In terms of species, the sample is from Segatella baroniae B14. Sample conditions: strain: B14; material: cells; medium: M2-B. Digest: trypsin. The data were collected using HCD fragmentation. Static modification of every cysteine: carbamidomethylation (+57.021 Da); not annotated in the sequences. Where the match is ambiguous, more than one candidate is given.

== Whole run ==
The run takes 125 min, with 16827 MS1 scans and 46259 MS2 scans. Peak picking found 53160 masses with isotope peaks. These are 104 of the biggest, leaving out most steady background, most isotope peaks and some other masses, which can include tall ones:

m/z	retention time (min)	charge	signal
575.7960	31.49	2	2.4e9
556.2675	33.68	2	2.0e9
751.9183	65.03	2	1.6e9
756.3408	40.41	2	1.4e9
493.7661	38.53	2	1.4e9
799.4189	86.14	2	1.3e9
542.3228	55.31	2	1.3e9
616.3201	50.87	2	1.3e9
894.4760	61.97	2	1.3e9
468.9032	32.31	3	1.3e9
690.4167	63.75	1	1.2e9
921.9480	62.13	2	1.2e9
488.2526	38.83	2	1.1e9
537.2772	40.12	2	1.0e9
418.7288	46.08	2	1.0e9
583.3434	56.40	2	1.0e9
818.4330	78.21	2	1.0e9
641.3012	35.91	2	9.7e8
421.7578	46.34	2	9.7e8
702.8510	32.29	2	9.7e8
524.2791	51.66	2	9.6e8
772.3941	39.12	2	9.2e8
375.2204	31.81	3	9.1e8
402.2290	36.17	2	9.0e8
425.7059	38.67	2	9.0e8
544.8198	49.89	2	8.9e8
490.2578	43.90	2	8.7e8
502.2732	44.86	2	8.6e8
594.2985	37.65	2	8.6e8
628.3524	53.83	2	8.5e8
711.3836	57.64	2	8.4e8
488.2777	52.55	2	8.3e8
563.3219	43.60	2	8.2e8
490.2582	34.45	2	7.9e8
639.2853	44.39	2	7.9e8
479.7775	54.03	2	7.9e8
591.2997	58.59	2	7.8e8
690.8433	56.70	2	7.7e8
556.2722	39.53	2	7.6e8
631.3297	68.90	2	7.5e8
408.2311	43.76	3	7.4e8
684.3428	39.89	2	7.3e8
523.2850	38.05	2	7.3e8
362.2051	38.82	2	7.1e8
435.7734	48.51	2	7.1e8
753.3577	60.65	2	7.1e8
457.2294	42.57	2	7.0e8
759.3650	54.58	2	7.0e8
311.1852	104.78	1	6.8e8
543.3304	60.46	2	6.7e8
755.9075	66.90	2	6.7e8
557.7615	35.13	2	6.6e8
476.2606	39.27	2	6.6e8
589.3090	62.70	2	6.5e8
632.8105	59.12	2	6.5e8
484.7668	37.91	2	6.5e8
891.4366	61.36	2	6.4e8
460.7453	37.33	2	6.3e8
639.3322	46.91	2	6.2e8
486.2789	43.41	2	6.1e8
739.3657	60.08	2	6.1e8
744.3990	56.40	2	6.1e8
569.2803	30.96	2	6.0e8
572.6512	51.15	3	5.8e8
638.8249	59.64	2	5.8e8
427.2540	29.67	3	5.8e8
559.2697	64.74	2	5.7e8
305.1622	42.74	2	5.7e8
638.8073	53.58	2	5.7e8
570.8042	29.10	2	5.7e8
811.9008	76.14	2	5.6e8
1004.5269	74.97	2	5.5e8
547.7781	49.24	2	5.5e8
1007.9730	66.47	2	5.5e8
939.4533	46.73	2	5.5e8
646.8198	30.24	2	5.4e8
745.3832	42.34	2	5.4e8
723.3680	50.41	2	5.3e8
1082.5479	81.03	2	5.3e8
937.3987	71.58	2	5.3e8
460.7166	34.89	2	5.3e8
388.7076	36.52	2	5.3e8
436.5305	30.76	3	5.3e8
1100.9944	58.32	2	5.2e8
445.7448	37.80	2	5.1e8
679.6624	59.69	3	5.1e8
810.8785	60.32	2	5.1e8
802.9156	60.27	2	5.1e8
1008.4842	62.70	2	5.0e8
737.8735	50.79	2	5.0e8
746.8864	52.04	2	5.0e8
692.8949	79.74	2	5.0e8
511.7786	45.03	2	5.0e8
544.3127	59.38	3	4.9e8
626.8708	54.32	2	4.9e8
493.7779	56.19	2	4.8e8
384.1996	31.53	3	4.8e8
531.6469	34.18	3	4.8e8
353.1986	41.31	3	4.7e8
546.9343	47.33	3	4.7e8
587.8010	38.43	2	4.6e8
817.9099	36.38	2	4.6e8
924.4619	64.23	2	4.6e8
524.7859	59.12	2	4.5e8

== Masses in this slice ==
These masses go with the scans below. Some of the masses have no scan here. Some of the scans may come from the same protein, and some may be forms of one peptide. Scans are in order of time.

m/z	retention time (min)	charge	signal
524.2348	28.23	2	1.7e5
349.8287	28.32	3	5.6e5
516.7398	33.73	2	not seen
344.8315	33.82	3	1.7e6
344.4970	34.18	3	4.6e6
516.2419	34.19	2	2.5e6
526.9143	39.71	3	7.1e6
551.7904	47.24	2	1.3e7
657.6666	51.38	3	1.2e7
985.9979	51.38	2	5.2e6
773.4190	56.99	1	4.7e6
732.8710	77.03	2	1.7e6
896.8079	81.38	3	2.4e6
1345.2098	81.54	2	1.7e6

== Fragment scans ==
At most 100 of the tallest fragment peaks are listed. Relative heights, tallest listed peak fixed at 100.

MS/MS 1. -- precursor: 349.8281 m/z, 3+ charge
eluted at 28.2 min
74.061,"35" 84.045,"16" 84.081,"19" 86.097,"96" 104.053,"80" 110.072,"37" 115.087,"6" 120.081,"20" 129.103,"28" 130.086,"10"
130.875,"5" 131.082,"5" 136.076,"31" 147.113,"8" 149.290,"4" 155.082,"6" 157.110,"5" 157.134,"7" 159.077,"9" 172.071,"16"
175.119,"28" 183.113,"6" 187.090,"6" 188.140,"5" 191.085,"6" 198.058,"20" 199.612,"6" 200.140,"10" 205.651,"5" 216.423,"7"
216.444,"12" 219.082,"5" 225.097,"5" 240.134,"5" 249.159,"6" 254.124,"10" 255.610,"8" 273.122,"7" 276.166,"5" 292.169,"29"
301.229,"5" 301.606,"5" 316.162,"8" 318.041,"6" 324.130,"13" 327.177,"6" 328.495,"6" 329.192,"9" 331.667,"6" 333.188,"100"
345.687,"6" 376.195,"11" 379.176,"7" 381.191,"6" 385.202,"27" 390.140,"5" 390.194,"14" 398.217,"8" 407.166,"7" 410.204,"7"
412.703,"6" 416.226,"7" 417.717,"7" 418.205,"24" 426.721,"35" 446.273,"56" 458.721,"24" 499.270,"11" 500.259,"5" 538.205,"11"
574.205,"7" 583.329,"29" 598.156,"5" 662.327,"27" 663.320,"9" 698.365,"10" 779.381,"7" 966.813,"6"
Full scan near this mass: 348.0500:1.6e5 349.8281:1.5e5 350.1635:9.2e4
Best candidate: MM(+15.99)ADHIGTR (medium); M(+15.99)MADHIGTR (very low)
Same sequence; the site is what is uncertain.
Fragment annotation (top candidate): imm. T = 74.061, imm. L/I = 86.097, imm. M = 104.053, imm. H = 110.072, int GT-CO = 131.082, int GT = 159.077, y1 = 175.119, int M(+15.99)A-CO = 191.085, int M(+15.99)A = 219.082, y2 = 276.166, y5++ = 292.169, b5++ = 301.606, y3-NH3 = 316.162, int ADH = 324.130, parent-CH4SO+++ = 328.495, y3 = 333.188, y7-H2O++ = 376.195, y7++ = 385.202, y8-CH4SO++ = 426.721, y4 = 446.273, y8++ = 458.721, b5-CH4SO = 538.205, y5 = 583.329, y6 = 698.365

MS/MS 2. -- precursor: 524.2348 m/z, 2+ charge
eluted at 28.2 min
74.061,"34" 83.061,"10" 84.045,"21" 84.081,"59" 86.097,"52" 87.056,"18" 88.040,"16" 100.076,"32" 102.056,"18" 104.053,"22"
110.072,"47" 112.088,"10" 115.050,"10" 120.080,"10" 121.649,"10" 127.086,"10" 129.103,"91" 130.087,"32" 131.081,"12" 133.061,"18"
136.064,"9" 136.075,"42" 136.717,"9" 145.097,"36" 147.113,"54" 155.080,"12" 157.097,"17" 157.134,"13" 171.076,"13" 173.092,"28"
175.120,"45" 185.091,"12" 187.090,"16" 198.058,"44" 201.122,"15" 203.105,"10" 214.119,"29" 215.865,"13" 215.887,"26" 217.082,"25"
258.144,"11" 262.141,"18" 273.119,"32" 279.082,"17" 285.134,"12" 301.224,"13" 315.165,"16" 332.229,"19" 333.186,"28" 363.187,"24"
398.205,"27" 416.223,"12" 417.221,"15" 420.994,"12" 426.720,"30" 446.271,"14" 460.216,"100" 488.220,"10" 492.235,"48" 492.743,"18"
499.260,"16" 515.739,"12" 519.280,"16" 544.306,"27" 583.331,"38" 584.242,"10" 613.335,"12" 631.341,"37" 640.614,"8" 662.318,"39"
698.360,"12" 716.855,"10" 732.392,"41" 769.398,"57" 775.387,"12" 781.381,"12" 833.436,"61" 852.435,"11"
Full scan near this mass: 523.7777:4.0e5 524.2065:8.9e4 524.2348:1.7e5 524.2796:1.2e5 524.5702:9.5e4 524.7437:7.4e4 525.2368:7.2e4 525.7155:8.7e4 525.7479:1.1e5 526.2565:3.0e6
Best candidate: M(+15.99)MADHIGTR (low); MM(+15.99)ADHIGTR (very low)
Same sequence; the site is what is uncertain.
Fragment annotation (top candidate): imm. T = 74.061, imm. L/I = 86.097, imm. D = 88.040, imm. M = 104.053, imm. H = 110.072, imm. R-NH3 = 112.088, y1 = 175.120, b2 = 279.082, y3 = 333.186, y4 = 446.271, y5 = 583.331, y6 = 698.360, y7 = 769.398

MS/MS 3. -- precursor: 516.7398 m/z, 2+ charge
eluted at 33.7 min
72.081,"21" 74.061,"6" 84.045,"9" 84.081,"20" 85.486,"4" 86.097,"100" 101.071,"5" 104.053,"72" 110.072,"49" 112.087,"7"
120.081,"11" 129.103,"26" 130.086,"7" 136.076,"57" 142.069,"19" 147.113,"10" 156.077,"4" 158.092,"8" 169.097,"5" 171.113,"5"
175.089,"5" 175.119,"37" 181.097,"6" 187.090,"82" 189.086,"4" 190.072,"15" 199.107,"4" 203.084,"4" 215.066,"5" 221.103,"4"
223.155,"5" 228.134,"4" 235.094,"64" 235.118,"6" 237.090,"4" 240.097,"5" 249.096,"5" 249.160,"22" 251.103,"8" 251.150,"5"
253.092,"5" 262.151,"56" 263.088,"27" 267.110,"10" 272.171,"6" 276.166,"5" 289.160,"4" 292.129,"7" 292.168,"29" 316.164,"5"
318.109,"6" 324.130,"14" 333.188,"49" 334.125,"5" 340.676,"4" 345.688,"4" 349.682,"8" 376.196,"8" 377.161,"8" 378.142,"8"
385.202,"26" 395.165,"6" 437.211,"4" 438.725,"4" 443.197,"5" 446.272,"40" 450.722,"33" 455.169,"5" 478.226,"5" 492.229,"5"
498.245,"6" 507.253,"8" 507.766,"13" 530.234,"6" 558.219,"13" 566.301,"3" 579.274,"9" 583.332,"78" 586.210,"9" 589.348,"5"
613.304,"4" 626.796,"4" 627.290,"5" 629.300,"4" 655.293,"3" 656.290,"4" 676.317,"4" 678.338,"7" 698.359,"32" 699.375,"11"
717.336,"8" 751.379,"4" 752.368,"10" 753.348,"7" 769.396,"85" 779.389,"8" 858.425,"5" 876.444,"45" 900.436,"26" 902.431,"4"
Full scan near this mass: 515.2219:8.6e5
Best candidate: MMADHIGTR isolated at M+1 (high)
Fragment annotation: imm. T = 74.061, imm. L/I = 86.097, imm. M = 104.053, imm. H = 110.072, imm. R-NH3 = 112.087, y1-NH3 = 158.092, int IG = 171.113, int MA-CO = 175.089, y1 = 175.119, int MA = 203.084, int HI-CO = 223.155, a2 = 235.094, int HI = 251.150, int DH = 253.092, b2 = 263.088, y2 = 276.166, y5++ = 292.168, y3-NH3 = 316.164, int ADH = 324.130, y3 = 333.188, b3 = 334.125, y6-H2O++ = 340.676, y6++ = 349.682, y7-H2O++ = 376.196, y7++ = 385.202, int ADHI = 437.211, y4 = 446.272, y8++ = 450.722, int MADH = 455.169, a5 = 558.219, y5-NH3 = 566.301, y5 = 583.332, b5 = 586.210, y6 = 698.359, y7-H2O = 751.379, y7-NH3 = 752.368, y7 = 769.396, y8 = 900.436

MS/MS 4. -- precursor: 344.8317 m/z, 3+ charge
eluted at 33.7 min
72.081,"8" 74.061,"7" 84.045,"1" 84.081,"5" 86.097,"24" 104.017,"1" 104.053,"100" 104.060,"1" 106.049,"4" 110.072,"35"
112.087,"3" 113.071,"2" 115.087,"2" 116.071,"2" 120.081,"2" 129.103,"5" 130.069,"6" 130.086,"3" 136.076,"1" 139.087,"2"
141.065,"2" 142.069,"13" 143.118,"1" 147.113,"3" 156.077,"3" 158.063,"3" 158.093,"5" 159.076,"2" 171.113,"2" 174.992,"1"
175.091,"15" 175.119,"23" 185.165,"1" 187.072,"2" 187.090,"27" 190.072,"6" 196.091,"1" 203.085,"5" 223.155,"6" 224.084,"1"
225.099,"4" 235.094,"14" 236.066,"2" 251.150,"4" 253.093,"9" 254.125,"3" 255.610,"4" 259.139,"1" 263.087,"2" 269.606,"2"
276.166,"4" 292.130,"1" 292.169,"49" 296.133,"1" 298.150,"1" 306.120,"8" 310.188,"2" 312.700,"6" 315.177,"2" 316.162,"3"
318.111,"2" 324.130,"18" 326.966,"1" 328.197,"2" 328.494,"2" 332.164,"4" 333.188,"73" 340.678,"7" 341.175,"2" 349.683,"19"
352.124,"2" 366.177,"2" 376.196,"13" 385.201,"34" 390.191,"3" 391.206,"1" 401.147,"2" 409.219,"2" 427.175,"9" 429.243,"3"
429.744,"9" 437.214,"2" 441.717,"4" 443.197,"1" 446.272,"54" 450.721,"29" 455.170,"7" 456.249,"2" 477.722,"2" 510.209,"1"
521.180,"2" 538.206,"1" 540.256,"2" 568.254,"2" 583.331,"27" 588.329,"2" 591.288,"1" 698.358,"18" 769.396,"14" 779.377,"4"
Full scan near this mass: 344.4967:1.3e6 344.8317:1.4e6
Best candidate: MMADHIGTR isolated at M+1 (high)
Fragment annotation: imm. T = 74.061, imm. L/I = 86.097, imm. M = 104.053, imm. H = 110.072, imm. R-NH3 = 112.087, int GT-H2O = 141.065, int IG-CO = 143.118, y1-NH3 = 158.093, int GT = 159.076, int IG = 171.113, int MA-CO = 175.091, y1 = 175.119, int AD = 187.072, int MA = 203.085, int HI-CO = 223.155, int DH-CO = 225.099, a2 = 235.094, int HI = 251.150, int DH = 253.093, y2-NH3 = 259.139, b2 = 263.087, y2 = 276.166, y5++ = 292.169, y3-H2O = 315.177, y3-NH3 = 316.162, int MAD = 318.111, int ADH = 324.130, y3 = 333.188, y6-H2O++ = 340.678, y6++ = 349.683, int DHI = 366.177, y7-H2O++ = 376.196, y7++ = 385.201, int HIGT = 409.219, y4-NH3 = 429.243, int ADHI = 437.214, y8-H2O++ = 441.717, y4 = 446.272, y8++ = 450.721, int MADH = 455.170, y5 = 583.331, y6 = 698.358, y7 = 769.396

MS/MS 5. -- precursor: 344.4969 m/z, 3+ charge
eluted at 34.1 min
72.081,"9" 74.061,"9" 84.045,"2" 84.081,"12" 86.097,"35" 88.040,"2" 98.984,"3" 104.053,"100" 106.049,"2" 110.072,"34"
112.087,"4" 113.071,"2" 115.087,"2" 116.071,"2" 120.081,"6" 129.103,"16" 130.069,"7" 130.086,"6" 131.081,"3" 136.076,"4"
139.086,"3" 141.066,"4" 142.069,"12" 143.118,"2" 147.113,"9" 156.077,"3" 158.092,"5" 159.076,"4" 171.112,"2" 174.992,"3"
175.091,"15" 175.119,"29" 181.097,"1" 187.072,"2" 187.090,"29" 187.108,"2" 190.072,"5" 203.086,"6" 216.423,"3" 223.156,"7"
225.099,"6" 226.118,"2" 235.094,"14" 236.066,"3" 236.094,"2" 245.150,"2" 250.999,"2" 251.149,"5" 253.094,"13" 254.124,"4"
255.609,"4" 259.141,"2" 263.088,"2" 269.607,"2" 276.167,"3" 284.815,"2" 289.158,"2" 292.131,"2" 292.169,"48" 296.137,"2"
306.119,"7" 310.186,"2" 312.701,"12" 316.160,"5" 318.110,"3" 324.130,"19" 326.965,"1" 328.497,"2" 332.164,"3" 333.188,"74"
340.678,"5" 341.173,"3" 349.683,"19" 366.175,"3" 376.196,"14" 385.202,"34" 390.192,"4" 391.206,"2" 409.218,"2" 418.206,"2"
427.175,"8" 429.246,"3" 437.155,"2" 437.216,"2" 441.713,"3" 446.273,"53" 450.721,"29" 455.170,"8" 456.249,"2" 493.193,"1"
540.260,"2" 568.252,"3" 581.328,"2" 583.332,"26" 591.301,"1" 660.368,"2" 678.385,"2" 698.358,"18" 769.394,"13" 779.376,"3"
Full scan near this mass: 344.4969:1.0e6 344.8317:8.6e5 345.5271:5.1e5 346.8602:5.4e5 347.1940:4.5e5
Best candidate: MMADHIGTR (high)
Fragment annotation: imm. T = 74.061, imm. L/I = 86.097, imm. D = 88.040, imm. M = 104.053, imm. H = 110.072, imm. R-NH3 = 112.087, int GT-CO = 131.081, int GT-H2O = 141.066, int IG-CO = 143.118, y1-NH3 = 158.092, int GT = 159.076, int IG = 171.112, int MA-CO = 175.091, y1 = 175.119, int AD = 187.072, int MA = 203.086, int HI-CO = 223.156, int DH-CO = 225.099, a2 = 235.094, int HI = 251.149, int DH = 253.094, y2-NH3 = 259.141, b2 = 263.088, y2 = 276.167, y5++ = 292.169, y3-NH3 = 316.160, int MAD = 318.110, int ADH = 324.130, y3 = 333.188, y6-H2O++ = 340.678, y6-NH3++ = 341.173, y6++ = 349.683, int DHI = 366.175, y7-H2O++ = 376.196, y7++ = 385.202, int HIGT = 409.218, y4-NH3 = 429.246, int ADHI = 437.216, y8-H2O++ = 441.713, y4 = 446.273, y8++ = 450.721, int MADH = 455.170, y5 = 583.332, y6 = 698.358, y7 = 769.394

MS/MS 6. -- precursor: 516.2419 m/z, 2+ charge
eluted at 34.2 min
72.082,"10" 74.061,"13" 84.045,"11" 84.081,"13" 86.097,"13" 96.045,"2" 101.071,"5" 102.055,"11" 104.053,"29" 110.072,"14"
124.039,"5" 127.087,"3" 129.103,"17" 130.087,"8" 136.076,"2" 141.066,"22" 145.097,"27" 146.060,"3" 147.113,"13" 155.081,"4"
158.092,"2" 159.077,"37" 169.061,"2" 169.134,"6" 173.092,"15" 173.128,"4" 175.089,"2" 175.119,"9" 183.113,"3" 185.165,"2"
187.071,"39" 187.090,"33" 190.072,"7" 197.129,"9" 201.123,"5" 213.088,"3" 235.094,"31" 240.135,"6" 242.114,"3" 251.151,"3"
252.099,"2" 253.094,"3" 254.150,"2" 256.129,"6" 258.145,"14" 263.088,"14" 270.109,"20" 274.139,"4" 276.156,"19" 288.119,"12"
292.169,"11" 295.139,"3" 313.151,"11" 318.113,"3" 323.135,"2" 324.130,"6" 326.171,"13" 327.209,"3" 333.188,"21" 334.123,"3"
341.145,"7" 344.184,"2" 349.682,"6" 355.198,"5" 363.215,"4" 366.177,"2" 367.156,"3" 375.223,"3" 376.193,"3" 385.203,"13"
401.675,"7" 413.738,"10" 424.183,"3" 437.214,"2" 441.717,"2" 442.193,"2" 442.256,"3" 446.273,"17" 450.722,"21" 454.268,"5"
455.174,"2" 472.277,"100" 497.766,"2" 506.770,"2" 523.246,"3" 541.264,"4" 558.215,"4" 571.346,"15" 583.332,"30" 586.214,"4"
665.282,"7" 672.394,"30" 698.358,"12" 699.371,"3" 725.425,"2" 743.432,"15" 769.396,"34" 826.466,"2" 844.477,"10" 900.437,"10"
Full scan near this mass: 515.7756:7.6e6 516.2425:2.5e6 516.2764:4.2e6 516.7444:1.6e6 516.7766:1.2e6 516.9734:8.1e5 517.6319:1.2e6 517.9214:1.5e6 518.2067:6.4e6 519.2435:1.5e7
The same neutral mass as scan 5, at another charge and at about the same time. Shared peaks include scan 5's y4, y5, y5++, y6, y6++, y7, y7++ and y8++.
Best candidate: MMADHIGTR (high)
Fragment annotation: imm. T = 74.061, imm. L/I = 86.097, imm. M = 104.053, imm. H = 110.072, y1-NH3 = 158.092, y1 = 175.119, a2 = 235.094, b2 = 263.088, y5++ = 292.169, int MAD = 318.113, int ADH = 324.130, y3 = 333.188, b3 = 334.123, b6-H2O++ = 341.145, y6++ = 349.682, int DHI = 366.177, y7-H2O++ = 376.193, y7++ = 385.203, int ADHI = 437.214, y8-H2O++ = 441.717, y4 = 446.273, y8++ = 450.722, int MADH = 455.174, a5 = 558.215, y5 = 583.332, b5 = 586.214, y6 = 698.358, y7 = 769.396, y8 = 900.437
Probably mixed in: GETATVPVEK (2+), giving y1 = 147.113, b2 = 187.071, y2 = 276.156, b3 = 288.119, y3 = 375.223, y4 = 472.277, y5 = 571.346, y6 = 672.394, y7 = 743.432, y8 = 844.477

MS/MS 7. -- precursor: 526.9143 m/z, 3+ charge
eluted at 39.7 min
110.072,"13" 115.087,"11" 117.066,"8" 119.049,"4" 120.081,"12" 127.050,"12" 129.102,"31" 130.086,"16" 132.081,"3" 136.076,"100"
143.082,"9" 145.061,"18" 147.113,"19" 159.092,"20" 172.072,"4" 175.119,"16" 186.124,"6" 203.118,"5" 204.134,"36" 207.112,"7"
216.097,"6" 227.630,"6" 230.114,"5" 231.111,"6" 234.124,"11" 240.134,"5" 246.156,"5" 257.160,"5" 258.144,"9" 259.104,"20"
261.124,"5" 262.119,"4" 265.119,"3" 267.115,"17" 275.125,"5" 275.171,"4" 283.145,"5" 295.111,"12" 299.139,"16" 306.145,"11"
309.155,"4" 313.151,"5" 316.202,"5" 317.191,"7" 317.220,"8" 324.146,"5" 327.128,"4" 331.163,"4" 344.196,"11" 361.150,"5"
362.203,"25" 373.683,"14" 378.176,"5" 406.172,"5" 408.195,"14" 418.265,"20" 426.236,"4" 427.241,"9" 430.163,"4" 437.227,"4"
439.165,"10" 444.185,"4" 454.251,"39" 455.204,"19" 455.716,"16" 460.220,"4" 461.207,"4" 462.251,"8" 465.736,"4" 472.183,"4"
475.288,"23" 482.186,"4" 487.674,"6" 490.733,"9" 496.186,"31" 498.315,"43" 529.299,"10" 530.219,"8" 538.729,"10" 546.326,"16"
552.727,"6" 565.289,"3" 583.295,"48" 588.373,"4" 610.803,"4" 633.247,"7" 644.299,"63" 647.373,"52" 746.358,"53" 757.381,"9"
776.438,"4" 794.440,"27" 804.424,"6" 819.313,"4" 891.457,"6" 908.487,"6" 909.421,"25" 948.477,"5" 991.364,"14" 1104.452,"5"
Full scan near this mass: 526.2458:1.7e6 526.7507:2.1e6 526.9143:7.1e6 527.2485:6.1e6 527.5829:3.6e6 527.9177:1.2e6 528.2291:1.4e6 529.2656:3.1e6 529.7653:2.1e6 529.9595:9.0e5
Best candidate: GDWHHEDNIISQK (high)
Fragment annotation: imm. H = 110.072, y1-H2O = 129.102, y1-NH3 = 130.086, a2 = 145.061, y1 = 147.113, imm. W = 159.092, y2-H2O = 257.160, y2-NH3 = 258.144, y2 = 275.171, y3-H2O = 344.196, y3 = 362.203, b7-H2O++ = 430.163, b7++ = 439.165, y4 = 475.288, b8-NH3++ = 487.674, b9++ = 552.727, y5 = 588.373, y10++ = 610.803, b5 = 633.247, b8 = 991.364, b9 = 1104.452
Probably mixed in: SGNFTQTIGK (2+), giving y2 = 204.134, b3 = 259.104, y3 = 317.220, b4 = 406.172, y4 = 418.265, y5 = 546.326, y6 = 647.373, y7 = 794.440, y8 = 908.487

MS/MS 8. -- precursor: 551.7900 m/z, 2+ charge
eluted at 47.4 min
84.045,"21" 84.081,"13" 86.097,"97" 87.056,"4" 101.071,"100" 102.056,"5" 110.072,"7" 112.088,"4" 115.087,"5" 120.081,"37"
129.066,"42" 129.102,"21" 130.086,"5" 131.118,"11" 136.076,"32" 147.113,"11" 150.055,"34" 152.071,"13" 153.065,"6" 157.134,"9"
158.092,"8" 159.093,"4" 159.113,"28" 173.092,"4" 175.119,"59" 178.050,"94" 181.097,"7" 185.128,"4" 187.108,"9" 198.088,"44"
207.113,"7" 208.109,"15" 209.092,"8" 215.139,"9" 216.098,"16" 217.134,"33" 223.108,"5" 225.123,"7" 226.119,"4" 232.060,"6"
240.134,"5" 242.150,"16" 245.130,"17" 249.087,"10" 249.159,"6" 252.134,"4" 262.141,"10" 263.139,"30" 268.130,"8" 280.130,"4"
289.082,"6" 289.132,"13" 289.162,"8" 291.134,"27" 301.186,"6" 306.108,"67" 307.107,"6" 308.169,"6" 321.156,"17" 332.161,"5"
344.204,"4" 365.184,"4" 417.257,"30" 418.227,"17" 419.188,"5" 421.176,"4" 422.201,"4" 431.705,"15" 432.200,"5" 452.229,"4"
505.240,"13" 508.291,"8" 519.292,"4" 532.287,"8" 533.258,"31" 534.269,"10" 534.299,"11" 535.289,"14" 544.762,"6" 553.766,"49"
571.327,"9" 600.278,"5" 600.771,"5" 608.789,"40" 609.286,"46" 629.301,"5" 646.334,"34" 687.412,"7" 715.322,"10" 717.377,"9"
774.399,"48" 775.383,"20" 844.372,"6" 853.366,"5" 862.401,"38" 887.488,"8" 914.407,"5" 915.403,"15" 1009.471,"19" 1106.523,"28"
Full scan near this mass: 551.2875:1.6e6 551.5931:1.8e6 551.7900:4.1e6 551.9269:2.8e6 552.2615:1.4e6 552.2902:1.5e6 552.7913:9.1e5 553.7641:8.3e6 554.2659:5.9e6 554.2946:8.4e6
Best candidate: unidentified

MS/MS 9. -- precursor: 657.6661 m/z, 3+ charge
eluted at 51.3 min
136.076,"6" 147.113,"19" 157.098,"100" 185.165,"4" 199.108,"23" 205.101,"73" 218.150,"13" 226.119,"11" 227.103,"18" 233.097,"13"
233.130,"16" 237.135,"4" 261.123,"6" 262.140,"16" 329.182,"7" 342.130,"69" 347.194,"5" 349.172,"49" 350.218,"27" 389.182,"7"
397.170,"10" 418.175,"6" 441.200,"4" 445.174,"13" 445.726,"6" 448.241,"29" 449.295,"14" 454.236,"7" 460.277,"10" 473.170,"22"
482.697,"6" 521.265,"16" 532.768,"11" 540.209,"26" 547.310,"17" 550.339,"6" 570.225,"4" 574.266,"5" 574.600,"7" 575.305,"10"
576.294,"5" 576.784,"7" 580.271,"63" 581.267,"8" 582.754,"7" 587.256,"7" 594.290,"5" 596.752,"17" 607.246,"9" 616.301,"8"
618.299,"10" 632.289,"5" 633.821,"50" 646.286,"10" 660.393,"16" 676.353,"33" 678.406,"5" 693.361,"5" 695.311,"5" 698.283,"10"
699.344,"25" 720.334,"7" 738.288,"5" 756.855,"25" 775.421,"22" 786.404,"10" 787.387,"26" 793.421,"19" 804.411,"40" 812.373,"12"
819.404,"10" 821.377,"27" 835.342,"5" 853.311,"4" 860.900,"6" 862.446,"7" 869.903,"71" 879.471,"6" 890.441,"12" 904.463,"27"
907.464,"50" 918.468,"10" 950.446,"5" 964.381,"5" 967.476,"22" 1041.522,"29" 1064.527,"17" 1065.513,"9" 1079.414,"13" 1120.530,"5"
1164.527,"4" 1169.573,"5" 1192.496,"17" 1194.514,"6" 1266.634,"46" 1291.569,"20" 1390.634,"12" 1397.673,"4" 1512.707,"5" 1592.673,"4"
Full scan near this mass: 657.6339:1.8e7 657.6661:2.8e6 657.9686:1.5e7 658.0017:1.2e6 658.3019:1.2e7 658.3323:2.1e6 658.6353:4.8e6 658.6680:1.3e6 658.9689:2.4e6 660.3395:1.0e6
Best candidate: VLHVTQDNPYQTDLEAK (high)
Fragment annotation: imm. Y = 136.076, y1 = 147.113, a2 = 185.165, y2 = 218.150, y3-H2O = 329.182, y3 = 347.194, b3 = 350.218, int PYQ = 389.182, b8-NH3++ = 445.726, b8++ = 454.236, y4 = 460.277, y9++ = 532.768, b5 = 550.339, y5 = 575.305, y6 = 676.353, y7-H2O = 786.404, y7-NH3 = 787.387, b7 = 793.421, y7 = 804.411, a8 = 879.471, b8-NH3 = 890.441, b8 = 907.464, y8-NH3 = 950.446, y8 = 967.476, y9 = 1064.527

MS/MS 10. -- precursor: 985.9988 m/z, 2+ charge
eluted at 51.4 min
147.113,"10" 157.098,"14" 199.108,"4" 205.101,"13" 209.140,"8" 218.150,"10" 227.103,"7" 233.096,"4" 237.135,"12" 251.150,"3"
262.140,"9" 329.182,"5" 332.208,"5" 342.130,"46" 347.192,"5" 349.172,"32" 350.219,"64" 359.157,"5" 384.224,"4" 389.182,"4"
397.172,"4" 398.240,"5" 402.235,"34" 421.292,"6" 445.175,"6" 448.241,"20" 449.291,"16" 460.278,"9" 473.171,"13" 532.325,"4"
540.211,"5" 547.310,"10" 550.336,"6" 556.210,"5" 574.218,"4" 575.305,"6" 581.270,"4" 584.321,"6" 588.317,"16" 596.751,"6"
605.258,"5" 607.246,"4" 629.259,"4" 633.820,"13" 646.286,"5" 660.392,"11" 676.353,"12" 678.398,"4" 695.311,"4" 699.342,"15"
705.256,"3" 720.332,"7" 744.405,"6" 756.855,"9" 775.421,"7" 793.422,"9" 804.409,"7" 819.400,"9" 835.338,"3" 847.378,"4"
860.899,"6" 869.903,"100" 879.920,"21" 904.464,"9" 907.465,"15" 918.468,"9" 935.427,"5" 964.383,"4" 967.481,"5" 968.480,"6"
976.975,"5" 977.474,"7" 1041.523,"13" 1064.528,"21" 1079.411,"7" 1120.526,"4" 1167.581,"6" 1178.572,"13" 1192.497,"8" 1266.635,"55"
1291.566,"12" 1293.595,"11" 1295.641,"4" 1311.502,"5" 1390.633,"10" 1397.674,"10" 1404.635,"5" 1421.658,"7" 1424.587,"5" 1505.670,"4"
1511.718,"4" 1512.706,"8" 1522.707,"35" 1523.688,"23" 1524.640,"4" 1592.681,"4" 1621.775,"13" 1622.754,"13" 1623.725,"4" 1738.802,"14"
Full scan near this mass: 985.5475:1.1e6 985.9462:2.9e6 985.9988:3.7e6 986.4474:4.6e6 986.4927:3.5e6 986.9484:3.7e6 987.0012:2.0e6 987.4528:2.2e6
Same neutral mass as scan 9, at another charge and at about the same time. Recurring here: scan 9's y2, y3, y4, y5, y6, y7, y8 and y9.
Best candidate: VLHVTQDNPYQTDLEAK (fairly high)
Fragment annotation: y1 = 147.113, y2 = 218.150, y3-H2O = 329.182, b3-H2O = 332.208, y3 = 347.192, b3 = 350.219, int PYQ = 389.182, a4 = 421.292, b4 = 449.291, y4 = 460.278, b5-H2O = 532.325, b5 = 550.336, y5 = 575.305, int PYQTD = 605.258, y6 = 676.353, b6 = 678.398, b7 = 793.422, y7 = 804.409, y15++ = 879.920, b8 = 907.465, y8 = 967.481, y8 isotope = 968.480, y9 = 1064.528, b10 = 1167.581, y10 = 1178.572, y11 = 1293.595, b11 = 1295.641, y12-NH3 = 1404.635, y12 = 1421.658, y13-NH3 = 1505.670, b13 = 1511.718, y13 = 1522.707, y14 = 1621.775

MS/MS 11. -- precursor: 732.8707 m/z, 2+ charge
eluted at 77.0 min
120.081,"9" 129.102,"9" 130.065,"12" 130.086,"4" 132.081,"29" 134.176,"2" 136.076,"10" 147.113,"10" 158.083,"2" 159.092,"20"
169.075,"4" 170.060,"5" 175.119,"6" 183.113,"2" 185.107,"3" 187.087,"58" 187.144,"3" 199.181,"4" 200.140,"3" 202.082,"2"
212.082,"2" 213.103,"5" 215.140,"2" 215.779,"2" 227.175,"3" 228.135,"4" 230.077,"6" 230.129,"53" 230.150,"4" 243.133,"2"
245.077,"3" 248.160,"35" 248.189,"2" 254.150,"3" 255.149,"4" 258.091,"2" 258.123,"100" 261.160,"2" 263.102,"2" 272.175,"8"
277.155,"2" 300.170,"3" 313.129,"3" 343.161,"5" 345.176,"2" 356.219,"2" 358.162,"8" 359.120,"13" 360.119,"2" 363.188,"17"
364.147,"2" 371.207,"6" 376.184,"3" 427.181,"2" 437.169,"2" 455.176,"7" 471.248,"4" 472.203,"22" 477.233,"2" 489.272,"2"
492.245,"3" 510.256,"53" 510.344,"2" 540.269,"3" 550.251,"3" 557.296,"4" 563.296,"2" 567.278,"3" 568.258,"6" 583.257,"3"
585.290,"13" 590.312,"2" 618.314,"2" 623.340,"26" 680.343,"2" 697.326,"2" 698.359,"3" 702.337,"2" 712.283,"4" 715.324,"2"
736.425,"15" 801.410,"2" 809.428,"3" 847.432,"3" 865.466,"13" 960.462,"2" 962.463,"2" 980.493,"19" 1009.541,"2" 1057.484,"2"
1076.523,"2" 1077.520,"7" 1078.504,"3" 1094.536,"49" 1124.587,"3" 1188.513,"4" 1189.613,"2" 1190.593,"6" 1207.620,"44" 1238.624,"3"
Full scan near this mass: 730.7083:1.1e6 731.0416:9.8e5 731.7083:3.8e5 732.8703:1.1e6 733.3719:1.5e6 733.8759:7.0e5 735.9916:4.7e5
Best candidate: AWLNDELIFDTK (high)
Fragment annotation: imm. F = 120.081, y1-H2O = 129.102, y1-NH3 = 130.086, y1 = 147.113, imm. W = 159.092, int LI-CO = 199.181, int LN-CO = 200.140, int ND-CO = 202.082, int EL-CO = 215.140, int LI = 227.175, int LN = 228.135, int ND = 230.077, a2 = 230.129, y2-H2O = 230.150, int EL = 243.133, int DE = 245.077, y2 = 248.160, b2 = 258.123, int IF = 261.160, int FD = 263.102, int WL-CO = 272.175, int WL = 300.170, int LND = 343.161, y3-H2O = 345.176, int ELI = 356.219, int DEL = 358.162, int NDE = 359.120, y3 = 363.188, b3 = 371.207, int IFD = 376.184, int DELI = 471.248, int LNDE = 472.203, int IFDT = 477.233, int LIFD = 489.272, y4-H2O = 492.245, y4 = 510.256, b5-NH3 = 583.257, y5 = 623.340, y6 = 736.425, y7 = 865.466, y8 = 980.493, y9-H2O = 1076.523, y9 = 1094.536, y10-H2O = 1189.613, y10-NH3 = 1190.593, y10 = 1207.620

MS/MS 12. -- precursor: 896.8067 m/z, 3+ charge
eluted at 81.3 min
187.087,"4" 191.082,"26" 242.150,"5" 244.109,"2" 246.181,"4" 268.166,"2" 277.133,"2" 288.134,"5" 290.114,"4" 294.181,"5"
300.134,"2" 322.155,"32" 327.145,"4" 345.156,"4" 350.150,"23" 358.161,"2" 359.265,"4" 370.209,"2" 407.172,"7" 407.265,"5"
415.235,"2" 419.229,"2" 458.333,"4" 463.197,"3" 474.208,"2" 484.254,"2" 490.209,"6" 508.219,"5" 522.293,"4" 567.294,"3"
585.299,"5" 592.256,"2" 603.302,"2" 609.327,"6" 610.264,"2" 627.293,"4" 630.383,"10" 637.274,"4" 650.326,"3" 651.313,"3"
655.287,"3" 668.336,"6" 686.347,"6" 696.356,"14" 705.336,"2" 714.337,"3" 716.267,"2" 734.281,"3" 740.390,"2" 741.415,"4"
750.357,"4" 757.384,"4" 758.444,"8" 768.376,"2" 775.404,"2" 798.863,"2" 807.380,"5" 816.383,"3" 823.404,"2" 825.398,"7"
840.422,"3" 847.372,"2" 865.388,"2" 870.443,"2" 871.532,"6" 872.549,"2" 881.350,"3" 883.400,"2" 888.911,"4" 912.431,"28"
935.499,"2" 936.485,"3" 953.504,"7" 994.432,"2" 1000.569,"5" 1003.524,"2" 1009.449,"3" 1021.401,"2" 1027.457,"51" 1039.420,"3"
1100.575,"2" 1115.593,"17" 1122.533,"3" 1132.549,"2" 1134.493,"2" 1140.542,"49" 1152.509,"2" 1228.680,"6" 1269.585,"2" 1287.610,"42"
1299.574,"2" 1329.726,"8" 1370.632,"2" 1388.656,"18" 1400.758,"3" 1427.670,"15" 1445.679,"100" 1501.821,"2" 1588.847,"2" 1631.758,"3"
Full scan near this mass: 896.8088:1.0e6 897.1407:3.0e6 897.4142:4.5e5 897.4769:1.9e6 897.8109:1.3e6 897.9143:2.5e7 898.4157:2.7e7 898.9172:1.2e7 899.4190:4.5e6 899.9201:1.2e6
Best candidate: LQQNTTPGIFSTATLDELQGDVIVK (high)
Fragment annotation: b2 = 242.150, y2 = 246.181, y3 = 359.265, b3 = 370.209, y4 = 458.333, b4 = 484.254, b5-H2O = 567.294, b5 = 585.299, y6 = 630.383, b6-H2O = 668.336, b6 = 686.347, y7-NH3 = 741.415, y7 = 758.444, b8 = 840.422, y8 = 871.532, b9-H2O = 935.499, b9-NH3 = 936.485, b9 = 953.504, y9 = 1000.569, b10 = 1100.575, y10 = 1115.593, y11 = 1228.680, y12 = 1329.726, y13 = 1400.758, y14 = 1501.821, y15 = 1588.847

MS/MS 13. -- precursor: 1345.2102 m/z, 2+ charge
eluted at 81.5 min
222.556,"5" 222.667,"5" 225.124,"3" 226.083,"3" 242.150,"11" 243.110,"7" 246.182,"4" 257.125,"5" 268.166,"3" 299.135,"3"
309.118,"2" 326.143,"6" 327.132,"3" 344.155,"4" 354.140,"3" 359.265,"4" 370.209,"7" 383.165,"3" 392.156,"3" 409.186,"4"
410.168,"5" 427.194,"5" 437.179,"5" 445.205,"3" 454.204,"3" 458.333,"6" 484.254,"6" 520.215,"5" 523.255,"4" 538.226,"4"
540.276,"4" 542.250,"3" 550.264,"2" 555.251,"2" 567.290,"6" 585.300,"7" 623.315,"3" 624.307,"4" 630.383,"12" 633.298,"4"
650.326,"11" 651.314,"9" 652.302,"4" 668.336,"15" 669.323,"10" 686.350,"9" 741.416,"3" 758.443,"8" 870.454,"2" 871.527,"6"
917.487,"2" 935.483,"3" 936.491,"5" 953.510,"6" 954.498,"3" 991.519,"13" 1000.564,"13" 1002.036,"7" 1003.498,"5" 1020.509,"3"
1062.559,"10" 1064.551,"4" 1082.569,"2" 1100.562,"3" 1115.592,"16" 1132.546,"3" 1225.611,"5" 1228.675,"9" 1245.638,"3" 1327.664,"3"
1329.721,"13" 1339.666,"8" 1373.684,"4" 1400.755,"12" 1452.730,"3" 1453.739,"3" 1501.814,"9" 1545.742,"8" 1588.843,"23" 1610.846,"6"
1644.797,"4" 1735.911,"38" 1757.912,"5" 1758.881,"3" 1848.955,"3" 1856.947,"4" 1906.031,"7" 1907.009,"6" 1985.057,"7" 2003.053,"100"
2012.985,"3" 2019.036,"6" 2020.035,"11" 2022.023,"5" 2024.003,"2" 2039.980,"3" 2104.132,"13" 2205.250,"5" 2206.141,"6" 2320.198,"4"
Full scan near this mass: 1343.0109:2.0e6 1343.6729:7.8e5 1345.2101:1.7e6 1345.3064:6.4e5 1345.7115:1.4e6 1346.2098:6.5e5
Best candidate: LQQNTTPGIFSTATLDELQGDVIVK isolated at M+1 (high)
Fragment annotation: b2-NH3 = 225.124, b2 = 242.150, int QN = 243.110, y2 = 246.182, int QQ = 257.125, int PGI = 268.166, int QNT-H2O = 326.143, int QNT = 344.155, y3 = 359.265, b3 = 370.209, int QNTT = 445.205, y4 = 458.333, b4 = 484.254, b5-H2O = 567.290, b5 = 585.300, y6 = 630.383, b6-H2O = 668.336, b6-NH3 = 669.323, b6 = 686.350, y7-NH3 = 741.416, y7 = 758.443, y8 = 871.527, b9-H2O = 935.483, b9-NH3 = 936.491, b9 = 953.510, y9 = 1000.564, y19++ = 1002.036, b10-H2O = 1082.569, b10 = 1100.562, y10 = 1115.592, y11 = 1228.675, y12 = 1329.721, y13 = 1400.755, y14 = 1501.814, y15 = 1588.843, y16 = 1735.911, y18 = 1906.031, y19-H2O = 1985.057, y19 = 2003.053, y20 = 2104.132

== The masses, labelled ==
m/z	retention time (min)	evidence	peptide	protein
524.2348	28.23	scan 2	M(+15.99)MADHIGTR (site uncertain)	non-reducing end alpha-L-arabinofuranosidase (D8E0G9)
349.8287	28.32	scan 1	MM(+15.99)ADHIGTR (site uncertain)	non-reducing end alpha-L-arabinofuranosidase (D8E0G9)
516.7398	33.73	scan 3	MMADHIGTR isolated at M+1	non-reducing end alpha-L-arabinofuranosidase (D8E0G9)
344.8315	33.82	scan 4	MMADHIGTR isolated at M+1	non-reducing end alpha-L-arabinofuranosidase (D8E0G9)
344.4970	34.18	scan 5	MMADHIGTR	non-reducing end alpha-L-arabinofuranosidase (D8E0G9)
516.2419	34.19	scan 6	MMADHIGTR	non-reducing end alpha-L-arabinofuranosidase (D8E0G9)
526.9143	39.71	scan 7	GDWHHEDNIISQK	non-reducing end alpha-L-arabinofuranosidase (D8E0G9)
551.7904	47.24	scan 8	no label	-
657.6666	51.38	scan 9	VLHVTQDNPYQTDLEAK	non-reducing end alpha-L-arabinofuranosidase (D8E0G9)
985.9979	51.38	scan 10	VLHVTQDNPYQTDLEAK	non-reducing end alpha-L-arabinofuranosidase (D8E0G9)
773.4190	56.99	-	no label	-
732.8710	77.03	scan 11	AWLNDELIFDTK	non-reducing end alpha-L-arabinofuranosidase (D8E0G9)
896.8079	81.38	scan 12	LQQNTTPGIFSTATLDELQGDVIVK	non-reducing end alpha-L-arabinofuranosidase (D8E0G9)
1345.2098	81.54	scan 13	LQQNTTPGIFSTATLDELQGDVIVK isolated at M+1	non-reducing end alpha-L-arabinofuranosidase (D8E0G9)

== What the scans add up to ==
- Scans 1, 2, 3, 4, 5, 6, 7, 9, 10, 11, 12 and 13: 5 peptides of non-reducing end alpha-L-arabinofuranosidase (PBR_0794, D8E0G9, Segatella baroniae). These scans cover residues 519-544, 583-595 and 692-728 of its 803 residues.